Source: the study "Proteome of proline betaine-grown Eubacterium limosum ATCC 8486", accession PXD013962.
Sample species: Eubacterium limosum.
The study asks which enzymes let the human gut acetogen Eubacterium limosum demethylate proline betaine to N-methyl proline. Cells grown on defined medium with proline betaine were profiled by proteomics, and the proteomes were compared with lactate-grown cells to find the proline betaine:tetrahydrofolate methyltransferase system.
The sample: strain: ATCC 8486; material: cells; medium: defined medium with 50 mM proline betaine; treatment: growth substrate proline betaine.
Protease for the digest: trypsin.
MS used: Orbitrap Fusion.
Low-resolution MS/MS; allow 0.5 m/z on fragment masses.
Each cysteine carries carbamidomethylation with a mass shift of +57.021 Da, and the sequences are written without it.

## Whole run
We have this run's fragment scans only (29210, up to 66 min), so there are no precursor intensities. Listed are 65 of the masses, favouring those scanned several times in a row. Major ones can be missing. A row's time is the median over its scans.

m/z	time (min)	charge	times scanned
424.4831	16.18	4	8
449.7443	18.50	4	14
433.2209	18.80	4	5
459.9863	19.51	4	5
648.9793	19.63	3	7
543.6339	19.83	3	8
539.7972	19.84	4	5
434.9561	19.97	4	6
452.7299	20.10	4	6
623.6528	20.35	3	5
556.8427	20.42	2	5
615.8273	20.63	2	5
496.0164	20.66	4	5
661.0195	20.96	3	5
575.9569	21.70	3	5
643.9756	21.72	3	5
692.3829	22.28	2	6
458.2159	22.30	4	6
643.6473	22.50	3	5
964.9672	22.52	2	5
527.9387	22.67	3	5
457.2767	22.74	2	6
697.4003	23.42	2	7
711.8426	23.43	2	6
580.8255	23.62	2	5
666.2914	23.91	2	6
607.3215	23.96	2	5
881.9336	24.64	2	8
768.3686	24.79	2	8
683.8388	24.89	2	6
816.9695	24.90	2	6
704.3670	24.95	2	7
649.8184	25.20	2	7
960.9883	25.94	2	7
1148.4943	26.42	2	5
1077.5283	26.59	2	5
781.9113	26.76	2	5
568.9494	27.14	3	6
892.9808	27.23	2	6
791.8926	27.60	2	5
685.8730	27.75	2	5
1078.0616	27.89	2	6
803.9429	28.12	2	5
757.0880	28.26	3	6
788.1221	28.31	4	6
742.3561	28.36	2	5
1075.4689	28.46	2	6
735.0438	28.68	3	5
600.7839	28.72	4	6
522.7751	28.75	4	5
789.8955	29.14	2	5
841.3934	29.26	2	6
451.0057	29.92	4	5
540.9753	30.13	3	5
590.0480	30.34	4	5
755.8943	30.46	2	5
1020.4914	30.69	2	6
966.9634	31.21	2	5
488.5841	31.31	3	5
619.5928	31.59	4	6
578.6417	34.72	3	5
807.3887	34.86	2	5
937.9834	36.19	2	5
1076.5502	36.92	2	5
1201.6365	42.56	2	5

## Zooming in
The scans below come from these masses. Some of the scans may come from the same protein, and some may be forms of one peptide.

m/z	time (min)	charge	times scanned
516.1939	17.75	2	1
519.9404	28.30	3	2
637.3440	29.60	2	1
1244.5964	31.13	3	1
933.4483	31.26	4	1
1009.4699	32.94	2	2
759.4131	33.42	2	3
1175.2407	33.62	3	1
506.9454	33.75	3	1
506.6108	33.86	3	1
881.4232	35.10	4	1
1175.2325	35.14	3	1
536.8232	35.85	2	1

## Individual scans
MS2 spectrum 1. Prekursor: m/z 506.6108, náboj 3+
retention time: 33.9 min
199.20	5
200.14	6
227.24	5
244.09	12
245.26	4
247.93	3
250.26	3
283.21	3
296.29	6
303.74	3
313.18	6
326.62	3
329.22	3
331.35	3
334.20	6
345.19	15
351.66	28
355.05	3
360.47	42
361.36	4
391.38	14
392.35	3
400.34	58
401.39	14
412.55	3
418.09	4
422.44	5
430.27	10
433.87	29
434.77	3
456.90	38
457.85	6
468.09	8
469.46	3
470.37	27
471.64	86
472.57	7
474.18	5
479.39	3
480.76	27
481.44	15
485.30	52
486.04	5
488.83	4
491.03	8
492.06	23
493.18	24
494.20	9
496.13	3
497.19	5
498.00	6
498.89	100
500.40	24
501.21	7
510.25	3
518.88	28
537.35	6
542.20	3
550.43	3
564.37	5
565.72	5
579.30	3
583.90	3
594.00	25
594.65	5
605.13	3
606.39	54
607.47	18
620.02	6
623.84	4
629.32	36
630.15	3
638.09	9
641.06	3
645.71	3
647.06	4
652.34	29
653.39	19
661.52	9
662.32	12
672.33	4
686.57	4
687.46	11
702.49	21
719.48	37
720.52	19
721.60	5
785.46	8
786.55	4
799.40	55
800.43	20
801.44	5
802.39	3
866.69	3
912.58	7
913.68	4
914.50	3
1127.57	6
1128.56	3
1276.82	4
Peak assignments: y2 (244.09); b7++ (303.74); b8++ (360.47); y3 (391.38); y3 13C (392.35); y6++ (400.34); b9++ (433.87); y7++ (456.90); b6 (493.18); b6 13C (494.20); b11++ (564.37); b7 (606.39); b7 13C (607.47); b12++ (638.09); y5 (652.34); y12++ (661.52); b8 (719.48); b8 13C (720.52); y6 (799.40); y6 13C (800.43); y7 (912.58); y7 13C (913.68); b11 (1127.57); b11 13C (1128.56)
Peptide call: VPPAGAIIFCTFPK, 0.99

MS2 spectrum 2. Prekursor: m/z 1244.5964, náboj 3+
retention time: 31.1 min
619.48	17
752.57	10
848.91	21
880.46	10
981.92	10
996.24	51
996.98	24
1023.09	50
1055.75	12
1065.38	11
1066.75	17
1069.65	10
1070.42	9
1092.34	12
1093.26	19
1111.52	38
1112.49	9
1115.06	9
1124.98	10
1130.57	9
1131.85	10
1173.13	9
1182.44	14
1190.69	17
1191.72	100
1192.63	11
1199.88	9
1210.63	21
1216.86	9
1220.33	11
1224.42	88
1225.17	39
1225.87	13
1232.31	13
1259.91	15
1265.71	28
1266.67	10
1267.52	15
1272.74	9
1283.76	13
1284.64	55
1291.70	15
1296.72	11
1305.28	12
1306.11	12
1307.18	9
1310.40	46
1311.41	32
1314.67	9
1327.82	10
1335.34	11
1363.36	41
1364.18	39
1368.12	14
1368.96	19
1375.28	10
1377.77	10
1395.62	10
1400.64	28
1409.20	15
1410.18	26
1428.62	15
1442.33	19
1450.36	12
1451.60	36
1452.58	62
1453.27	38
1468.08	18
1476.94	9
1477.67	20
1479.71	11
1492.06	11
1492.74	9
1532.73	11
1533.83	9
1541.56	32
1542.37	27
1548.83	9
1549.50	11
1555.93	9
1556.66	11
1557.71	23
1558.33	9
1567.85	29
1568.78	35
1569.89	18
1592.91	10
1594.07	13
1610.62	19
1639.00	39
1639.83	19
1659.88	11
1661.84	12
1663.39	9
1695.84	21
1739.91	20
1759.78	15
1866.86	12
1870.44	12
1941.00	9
Peak assignments: b11 (1111.52); b11 13C (1112.49); b22++ or y30+++ (1130.57); y10 (1210.63); y21++ (1224.42); y22++ (1259.91); b13-H2O (1265.71); b13-H2O 13C (1266.67); b13 (1283.76); y23++ (1310.40); b26++ (1368.96); y26++ (1476.94); b15 (1477.67); y27++ (1541.56); b16 (1548.83); y13 (1567.85); y13 13C (1568.78); b17 (1661.84); y14 (1695.84)
Peptide call: NVGAIGHEAFDTAPPALEEDKPMESETYILSQNR with an M+2 precursor, 0.65 or NVGAIGHEAFDTAPPALEEDKPMESETYILSQN(deam)R with an M+1 precursor, 0.20 or NVGAIGHEAFDTAPPALEEDKPMESETYILSQ(deam)NR with an M+1 precursor, 0.05
The 1 Da shift has two readings: isotope or deamidation.

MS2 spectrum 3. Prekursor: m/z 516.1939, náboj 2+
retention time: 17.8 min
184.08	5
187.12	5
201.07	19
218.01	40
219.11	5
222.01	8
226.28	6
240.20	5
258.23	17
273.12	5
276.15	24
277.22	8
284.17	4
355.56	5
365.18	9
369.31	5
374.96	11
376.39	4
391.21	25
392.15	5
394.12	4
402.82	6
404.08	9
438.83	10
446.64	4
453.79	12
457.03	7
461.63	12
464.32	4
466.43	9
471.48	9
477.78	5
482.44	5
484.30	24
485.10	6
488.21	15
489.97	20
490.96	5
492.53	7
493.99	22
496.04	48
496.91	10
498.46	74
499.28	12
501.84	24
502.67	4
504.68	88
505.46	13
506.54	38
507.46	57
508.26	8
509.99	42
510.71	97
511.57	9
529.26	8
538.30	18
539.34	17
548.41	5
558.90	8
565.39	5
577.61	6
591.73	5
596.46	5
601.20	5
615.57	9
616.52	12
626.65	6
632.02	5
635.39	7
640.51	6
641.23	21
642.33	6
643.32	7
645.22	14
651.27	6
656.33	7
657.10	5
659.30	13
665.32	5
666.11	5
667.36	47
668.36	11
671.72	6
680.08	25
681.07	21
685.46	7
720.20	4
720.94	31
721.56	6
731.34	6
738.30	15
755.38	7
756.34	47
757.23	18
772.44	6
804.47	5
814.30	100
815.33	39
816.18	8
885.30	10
Peak assignments: b2 (218.01); y2 (276.15); b3 (365.18); y3 (391.21); y3 13C (392.15); parent-H2O++ (507.46); y4 (538.30); b5 (641.23); b5 13C (642.33); y5 (667.36); y5 13C (668.36); b6-H2O (738.30); b6 (756.34); b6 13C (757.23); y6 (814.30); y6 13C (815.33); b7 (885.30)
Peptide call: GCM(ox)EFDEK, 0.99

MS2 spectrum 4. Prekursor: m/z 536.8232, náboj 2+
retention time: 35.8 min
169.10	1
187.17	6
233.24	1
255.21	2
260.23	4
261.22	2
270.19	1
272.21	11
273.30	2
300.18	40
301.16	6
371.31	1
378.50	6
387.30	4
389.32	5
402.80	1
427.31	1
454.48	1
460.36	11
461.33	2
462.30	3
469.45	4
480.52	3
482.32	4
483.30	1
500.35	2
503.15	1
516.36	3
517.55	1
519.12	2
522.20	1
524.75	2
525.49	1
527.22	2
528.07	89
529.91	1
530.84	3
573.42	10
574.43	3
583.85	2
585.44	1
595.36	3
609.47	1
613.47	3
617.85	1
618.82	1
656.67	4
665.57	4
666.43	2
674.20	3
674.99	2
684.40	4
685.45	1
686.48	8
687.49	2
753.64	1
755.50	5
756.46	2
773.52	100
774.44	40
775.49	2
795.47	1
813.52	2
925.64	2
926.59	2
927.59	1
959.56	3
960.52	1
Peak assignments: y2 (260.23); a2 (272.21); b2 (300.18); y3 (389.32); y4 (460.36); y4 13C (461.33); b4-H2O (482.32); b4-H2O 13C (483.30); parent-H2O++ (528.07); y5 (573.42); y5 13C (574.43); b5-H2O (595.36); b5 (613.47); b6 (684.40); b6 13C (685.45); y6 (686.48); y6 13C (687.49); y7-H2O (755.50); y7 (773.52); y7 13C (774.44); b7 (813.52); b8 (926.59); b8 13C (927.59); y8 (959.56); y8 13C (960.52)
Peptide call: LWSLLAELK, 0.99

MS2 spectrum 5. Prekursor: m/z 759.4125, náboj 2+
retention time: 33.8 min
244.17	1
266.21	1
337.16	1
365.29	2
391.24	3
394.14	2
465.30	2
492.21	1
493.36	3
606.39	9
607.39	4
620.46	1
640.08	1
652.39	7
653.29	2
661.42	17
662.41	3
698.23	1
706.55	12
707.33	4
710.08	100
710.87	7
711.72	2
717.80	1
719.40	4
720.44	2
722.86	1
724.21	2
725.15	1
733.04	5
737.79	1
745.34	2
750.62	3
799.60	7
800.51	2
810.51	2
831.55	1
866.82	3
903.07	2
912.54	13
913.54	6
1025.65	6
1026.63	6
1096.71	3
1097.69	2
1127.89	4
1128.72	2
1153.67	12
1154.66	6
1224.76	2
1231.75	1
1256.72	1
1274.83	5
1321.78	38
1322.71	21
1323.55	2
The same neutral mass as scan 1, at another charge and at about the same time. Recurring here: that scan's b6, b7, b8, y3, y5, y6, y7 and y12++.
Peak assignments: y3 (391.24); b6 (493.36); b7 (606.39); b7 13C (607.39); y5 (652.39); y5 13C (653.29); y12++ (661.42); y13++ (710.08); b8 (719.40); b8 13C (720.44); parent-H2O++ (750.62); y6 (799.60); y6 13C (800.51); y7 (912.54); y7 13C (913.54); y8 (1025.65); b10 (1026.63); y9 (1096.71); y9 13C (1097.69); y10 (1153.67); y10 13C (1154.66); y11 (1224.76); b12-H2O (1256.72); b12 (1274.83); y12 (1321.78); y12 13C (1322.71)
Peptide call: VPPAGAIIFCTFPK, 0.99

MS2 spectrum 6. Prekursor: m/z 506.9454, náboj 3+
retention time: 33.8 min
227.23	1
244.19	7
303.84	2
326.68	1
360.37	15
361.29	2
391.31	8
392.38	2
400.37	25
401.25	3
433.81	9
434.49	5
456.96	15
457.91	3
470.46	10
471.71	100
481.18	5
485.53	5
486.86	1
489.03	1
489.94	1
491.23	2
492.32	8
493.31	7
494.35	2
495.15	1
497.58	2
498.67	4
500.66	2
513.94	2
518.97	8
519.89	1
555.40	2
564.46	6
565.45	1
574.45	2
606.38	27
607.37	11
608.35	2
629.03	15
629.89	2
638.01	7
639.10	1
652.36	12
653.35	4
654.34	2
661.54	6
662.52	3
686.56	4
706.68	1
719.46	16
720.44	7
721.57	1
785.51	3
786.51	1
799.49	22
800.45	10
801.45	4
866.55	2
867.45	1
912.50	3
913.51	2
Peak assignments: y2 (244.19); b8++ (360.37); y3 (391.31); y3 13C (392.38); y6++ (400.37); b9++ (433.81); y7++ (456.96); y4 (492.32); b6 (493.31); b6 13C (494.35); b11++ (564.46); b7 (606.38); b7 13C (607.37); b12-H2O++ (629.03); b12++ (638.01); y5 (652.36); y5 13C (653.35); y12++ (661.54); b13++ (686.56); b8 (719.46); b8 13C (720.44); y6 (799.49); y6 13C (800.45); b9 (866.55); b9 13C (867.45); y7 (912.50); y7 13C (913.51)
Peptide call: VPPAGAIIFCTFPK with an M+1 precursor, 0.99

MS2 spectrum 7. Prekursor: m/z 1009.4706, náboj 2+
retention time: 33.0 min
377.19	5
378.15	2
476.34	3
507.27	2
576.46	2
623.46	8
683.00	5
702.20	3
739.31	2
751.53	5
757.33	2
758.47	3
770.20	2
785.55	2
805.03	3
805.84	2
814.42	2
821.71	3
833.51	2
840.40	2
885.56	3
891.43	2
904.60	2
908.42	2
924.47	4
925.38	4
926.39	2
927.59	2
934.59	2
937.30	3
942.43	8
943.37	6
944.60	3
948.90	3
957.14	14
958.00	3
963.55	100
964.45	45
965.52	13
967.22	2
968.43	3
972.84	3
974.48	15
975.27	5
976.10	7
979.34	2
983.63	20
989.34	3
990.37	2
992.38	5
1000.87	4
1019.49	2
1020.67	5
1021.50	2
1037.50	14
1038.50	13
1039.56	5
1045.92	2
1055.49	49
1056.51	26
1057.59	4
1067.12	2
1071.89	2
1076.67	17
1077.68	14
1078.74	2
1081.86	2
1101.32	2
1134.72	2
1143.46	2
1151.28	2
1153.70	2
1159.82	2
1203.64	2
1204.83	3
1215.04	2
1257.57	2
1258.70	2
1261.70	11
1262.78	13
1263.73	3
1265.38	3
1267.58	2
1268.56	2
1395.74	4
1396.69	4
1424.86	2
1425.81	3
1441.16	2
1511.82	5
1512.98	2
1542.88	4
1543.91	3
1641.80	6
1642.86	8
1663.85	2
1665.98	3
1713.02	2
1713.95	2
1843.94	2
Peak assignments: y3 (377.19); y4 (476.34); b4 (507.27); y5 (623.46); b6-H2O (739.31); y7 (751.53); b6 (757.33); b7 (814.42); y16++ (885.56); b8-H2O (924.47); b8 (942.43); b8 13C (943.37); y9 (963.55); y9 13C (964.45); b9-H2O (1037.50); b9 (1055.49); b9 13C (1056.51); y10 (1076.67); y10 13C (1077.68); y12 (1261.70); b11 (1267.58); b11 13C (1268.56); b13 (1395.74); b13 13C (1396.69); y14 (1511.82); y14 13C (1512.98); b14 (1542.88); b14 13C (1543.91); b15 (1641.80)
Peptide call: TFEESYGQIPDGAFVAMR, 0.99

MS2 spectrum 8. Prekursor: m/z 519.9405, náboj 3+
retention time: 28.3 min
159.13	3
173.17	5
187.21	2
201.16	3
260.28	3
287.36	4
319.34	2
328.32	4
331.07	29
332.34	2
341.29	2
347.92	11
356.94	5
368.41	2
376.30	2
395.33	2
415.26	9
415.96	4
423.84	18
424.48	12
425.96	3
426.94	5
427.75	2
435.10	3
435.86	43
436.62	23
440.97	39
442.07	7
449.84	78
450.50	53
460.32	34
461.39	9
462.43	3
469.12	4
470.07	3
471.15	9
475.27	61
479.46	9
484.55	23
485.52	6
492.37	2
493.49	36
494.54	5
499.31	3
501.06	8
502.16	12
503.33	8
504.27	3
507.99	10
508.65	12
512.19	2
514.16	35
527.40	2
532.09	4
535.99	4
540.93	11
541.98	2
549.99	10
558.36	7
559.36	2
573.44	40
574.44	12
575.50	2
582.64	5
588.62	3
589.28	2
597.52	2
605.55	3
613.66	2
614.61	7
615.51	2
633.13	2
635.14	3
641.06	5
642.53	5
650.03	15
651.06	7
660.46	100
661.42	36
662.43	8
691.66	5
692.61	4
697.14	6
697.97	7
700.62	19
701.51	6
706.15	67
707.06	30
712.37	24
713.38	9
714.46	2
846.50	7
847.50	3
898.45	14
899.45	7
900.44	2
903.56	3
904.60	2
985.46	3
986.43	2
Peak assignments: y2 (260.28); y6++ or y3 (331.07); b7-H2O++ (347.92); b4 (395.33); y7++ (423.84); b8-H2O++ (440.97); b8++ (449.84); y4 (460.32); y4 13C (461.39); b9-H2O++ (484.55); b9++ (493.49); y9++ or y13+++ (501.06); parent-H2O+++ (514.16); b10-H2O++ (540.93); b10++ (549.99); b5 (558.36); b5 13C (559.36); y5 (573.44); y5 13C (574.44); b12++ (650.03); y6 (660.46); y6 13C (661.42); y12++ (700.62); b13++ (706.15); b7 (712.37); b7 13C (713.38); y7 (846.50); y7 13C (847.50); b8 (898.45); b8 13C (899.45); y8 (903.56); y8 13C (904.60); b9 (985.46); b9 13C (986.43)
Peptide call: GTVHYPGWSLEAIK, 0.99

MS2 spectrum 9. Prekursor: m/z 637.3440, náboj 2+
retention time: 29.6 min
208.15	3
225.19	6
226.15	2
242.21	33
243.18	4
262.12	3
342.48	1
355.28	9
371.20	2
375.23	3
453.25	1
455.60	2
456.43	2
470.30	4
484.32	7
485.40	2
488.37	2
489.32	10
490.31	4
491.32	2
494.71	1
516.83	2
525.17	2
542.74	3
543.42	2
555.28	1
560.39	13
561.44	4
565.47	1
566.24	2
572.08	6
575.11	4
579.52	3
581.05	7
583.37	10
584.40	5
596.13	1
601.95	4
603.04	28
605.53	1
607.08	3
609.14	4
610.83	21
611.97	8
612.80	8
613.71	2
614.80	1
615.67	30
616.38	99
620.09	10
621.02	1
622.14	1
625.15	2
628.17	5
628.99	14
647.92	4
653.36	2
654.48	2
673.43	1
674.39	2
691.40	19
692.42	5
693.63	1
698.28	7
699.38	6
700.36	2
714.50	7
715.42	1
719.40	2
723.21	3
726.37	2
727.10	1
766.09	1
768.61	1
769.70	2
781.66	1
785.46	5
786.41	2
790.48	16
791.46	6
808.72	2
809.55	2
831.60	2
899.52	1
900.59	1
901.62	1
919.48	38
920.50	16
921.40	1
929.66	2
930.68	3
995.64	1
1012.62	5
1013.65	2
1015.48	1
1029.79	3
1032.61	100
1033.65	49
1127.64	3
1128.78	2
Peak assignments: b2-NH3 (225.19); b2 (242.21); y2 (262.12); b3 (355.28); y3 (375.23); b4 (484.32); b4 13C (485.40); y4 (489.32); y4 13C (490.31); y5 (560.39); y5 13C (561.44); b5 (583.37); y6-NH3 (674.39); y6 (691.40); y6 13C (692.42); b6 (714.50); b6 13C (715.42); b7 (785.46); b7 13C (786.41); y7 (790.48); y7 13C (791.46); y8 (919.48); y8 13C (920.50); b9 (1012.62); b9 13C (1013.65); y9 (1032.61); y9 13C (1033.65); b10 (1127.64); b10 13C (1128.78)
Peptide call: IQIEVMANLDK, 0.99

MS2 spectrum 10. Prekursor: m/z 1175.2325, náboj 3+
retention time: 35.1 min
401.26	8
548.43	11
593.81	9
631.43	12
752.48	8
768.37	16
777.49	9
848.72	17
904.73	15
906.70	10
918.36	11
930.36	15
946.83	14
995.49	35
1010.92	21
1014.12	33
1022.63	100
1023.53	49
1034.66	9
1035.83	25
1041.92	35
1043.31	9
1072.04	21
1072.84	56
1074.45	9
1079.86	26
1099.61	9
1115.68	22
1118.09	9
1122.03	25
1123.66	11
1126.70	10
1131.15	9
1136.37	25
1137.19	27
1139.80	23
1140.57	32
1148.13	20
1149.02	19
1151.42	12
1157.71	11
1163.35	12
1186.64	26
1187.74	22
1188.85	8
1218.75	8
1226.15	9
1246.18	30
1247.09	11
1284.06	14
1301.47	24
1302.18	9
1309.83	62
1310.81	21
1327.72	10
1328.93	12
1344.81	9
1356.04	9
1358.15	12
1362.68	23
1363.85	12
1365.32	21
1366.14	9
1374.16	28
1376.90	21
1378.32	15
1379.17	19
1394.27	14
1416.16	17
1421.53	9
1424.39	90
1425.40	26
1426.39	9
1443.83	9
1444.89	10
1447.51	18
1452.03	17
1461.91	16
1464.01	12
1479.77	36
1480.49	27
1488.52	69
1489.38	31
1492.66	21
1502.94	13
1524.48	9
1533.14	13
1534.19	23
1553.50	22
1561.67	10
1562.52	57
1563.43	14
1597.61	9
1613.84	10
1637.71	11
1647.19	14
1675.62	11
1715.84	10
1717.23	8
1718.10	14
Peak assignments: b4 (401.26); b5 (548.43); y6 (768.37); b7 (777.49); y15++ (848.72); y16++ (930.36); y18++ (1022.63); y27+++ (1041.92); y19++ (1072.04); y9 (1115.68); y10 (1186.64); y10 13C (1187.74); y23++ or b24++ (1309.83); b12-H2O (1362.68); b12-H2O 13C (1363.85); b25++ (1378.32); y25++ (1424.39); b26++ (1452.03); b13 (1479.77); y26++ (1488.52); y27++ (1561.67)
Peptide call: N(deam)GDIFQTQQFTVVGQYGTHVDAPIHFYPEGR with an M+1 precursor, 0.90

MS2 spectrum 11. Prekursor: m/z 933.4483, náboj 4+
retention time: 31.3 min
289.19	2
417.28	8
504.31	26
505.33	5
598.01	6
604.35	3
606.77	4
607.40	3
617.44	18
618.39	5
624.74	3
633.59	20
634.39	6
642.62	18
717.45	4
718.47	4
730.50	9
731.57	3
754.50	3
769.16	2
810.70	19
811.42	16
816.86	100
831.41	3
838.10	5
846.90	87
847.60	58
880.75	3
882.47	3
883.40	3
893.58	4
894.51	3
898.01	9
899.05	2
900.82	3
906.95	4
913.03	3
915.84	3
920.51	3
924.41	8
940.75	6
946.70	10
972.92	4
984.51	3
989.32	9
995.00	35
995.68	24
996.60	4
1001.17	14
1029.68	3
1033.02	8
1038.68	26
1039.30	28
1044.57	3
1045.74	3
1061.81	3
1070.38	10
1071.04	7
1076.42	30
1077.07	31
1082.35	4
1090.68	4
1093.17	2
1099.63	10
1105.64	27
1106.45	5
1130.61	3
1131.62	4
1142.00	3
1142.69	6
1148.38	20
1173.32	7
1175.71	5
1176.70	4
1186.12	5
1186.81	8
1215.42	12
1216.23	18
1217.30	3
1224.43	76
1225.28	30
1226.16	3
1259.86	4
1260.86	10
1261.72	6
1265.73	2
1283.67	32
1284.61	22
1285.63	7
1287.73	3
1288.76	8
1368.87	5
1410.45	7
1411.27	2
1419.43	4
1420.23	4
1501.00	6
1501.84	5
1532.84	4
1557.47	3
Peak assignments: y2 (289.19); y3 (417.28); y4 (504.31); y4 13C (505.33); y5 (617.44); y5 13C (618.39); b13++ (642.62); y6 (730.50); y6 13C (731.57); y21+++ (816.86); y7 (893.58); b27+++ (946.70); b28+++ (1001.17); b29+++ (1038.68); b30+++ (1076.42); y9-H2O or b31+++ (1105.64); y20++ (1175.71); y21-H2O++ (1215.42); y21++ (1224.43); y22++ (1259.86); b24++ (1260.86); b13-H2O (1265.73); b13 (1283.67); b13 13C (1284.61); b26++ (1368.87); b27++ (1419.43); b29++ (1557.47)
Peptide call: NVGAIGHEAFDTAPPALEEDKPMESETYILSQNR with an M+1 precursor, 0.98

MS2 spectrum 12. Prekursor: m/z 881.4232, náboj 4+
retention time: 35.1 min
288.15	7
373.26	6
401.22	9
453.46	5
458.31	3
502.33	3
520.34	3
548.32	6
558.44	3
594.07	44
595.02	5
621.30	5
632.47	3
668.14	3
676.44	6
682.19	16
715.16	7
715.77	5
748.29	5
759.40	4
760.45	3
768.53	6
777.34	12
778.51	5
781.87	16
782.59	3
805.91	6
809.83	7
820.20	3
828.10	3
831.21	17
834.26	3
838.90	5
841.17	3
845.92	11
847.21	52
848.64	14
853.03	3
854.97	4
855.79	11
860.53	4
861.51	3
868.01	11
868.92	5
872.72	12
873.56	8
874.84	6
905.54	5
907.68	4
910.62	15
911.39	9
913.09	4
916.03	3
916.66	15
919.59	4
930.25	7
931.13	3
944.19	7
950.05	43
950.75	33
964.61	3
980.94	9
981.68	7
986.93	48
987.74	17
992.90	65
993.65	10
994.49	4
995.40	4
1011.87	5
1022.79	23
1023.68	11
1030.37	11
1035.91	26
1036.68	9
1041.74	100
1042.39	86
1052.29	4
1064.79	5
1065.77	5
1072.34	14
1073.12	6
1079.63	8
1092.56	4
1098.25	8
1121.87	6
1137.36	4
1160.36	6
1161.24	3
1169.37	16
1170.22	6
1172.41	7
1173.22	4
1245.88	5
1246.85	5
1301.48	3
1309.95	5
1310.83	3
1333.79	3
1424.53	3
Peak assignments: b3 (288.15); b4 (401.22); y4 (458.31); b5 (548.32); y10++ (594.07); y5 (621.30); y18+++ (682.19); b7 (777.34); b7 13C (778.51); y21+++ (781.87); y15++ (848.64); y25+++ (950.05); b18++ (993.65); y18++ or b27+++ (1022.79); y27+++ (1041.74); y19++ (1072.34); y28+++ (1079.63); b21++ (1169.37)
Peptide call: N(deam)GDIFQTQQFTVVGQYGTHVDAPIHFYPEGR, 0.95

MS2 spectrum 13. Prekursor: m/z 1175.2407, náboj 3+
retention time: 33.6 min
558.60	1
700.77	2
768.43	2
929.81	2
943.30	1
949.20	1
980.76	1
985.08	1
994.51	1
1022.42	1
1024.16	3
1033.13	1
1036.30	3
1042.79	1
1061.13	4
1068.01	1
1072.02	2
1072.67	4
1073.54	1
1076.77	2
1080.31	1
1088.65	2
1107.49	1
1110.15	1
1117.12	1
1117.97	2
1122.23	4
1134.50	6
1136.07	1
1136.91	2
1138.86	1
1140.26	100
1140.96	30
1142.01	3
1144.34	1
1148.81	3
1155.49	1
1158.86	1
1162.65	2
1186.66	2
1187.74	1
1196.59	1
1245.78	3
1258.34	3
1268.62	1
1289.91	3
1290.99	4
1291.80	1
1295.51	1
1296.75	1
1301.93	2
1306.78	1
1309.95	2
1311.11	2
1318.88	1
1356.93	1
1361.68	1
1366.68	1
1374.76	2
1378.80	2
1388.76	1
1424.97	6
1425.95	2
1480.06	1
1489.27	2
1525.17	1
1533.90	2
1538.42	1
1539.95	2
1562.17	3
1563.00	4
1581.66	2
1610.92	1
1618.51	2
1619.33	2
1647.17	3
Peak assignments: y12++ (700.77); y6 (768.43); y22++ (1245.78); y23++ (1309.95)
Peptide call: NGDIFQTQQFTVVGQYGTHVDAPIHFYPEGR with an M+2 precursor, 0.65 or NGDIFQTQQFTVVGQ(deam)YGTHVDAPIHFYPEGR with an M+1 precursor, 0.10 or N(deam)GDIFQTQQFTVVGQYGTHVDAPIHFYPEGR with an M+1 precursor, 0.05 or something else, 0.20
The 1 Da shift has two readings: isotope or deamidation.

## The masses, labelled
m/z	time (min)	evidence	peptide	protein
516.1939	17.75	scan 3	GCM(ox)EFDEK	Cyclase (A0AAC9QWL1)
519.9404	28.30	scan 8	GTVHYPGWSLEAIK	Cyclase (A0AAC9QWL1)
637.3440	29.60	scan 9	IQIEVMANLDK	Cyclase (A0AAC9QWL1)
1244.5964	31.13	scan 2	NVGAIGHEAFDTAPPALEEDKPMESETYILSQNR with an M+2 precursor (uncertain)	Cyclase (A0AAC9QWL1)
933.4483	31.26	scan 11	NVGAIGHEAFDTAPPALEEDKPMESETYILSQNR with an M+1 precursor	Cyclase (A0AAC9QWL1)
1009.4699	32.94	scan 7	TFEESYGQIPDGAFVAMR	Cyclase (A0AAC9QWL1)
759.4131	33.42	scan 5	VPPAGAIIFCTFPK	Cyclase (A0AAC9QWL1)
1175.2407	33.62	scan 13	NGDIFQTQQFTVVGQYGTHVDAPIHFYPEGR with an M+2 precursor (uncertain)	Cyclase (A0AAC9QWL1), if the peptide is right
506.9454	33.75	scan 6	VPPAGAIIFCTFPK with an M+1 precursor	Cyclase (A0AAC9QWL1)
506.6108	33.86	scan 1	VPPAGAIIFCTFPK	Cyclase (A0AAC9QWL1)
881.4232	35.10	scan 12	N(deam)GDIFQTQQFTVVGQYGTHVDAPIHFYPEGR	Cyclase (A0AAC9QWL1)
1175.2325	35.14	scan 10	N(deam)GDIFQTQQFTVVGQYGTHVDAPIHFYPEGR with an M+1 precursor	Cyclase (A0AAC9QWL1)
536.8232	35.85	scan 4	LWSLLAELK	Cyclase (A0AAC9QWL1)

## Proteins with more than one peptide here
- Scans 1, 2, 3, 4, 5, 6, 7, 8, 9, 10, 11 and 12: 8 peptides of Cyclase (B2M23_16995, A0AAC9QWL1). These scans cover residues 6-14, 50-80, 118-135, 147-168 and 175-233 of its 250 residues. Scan 13 may belong here too.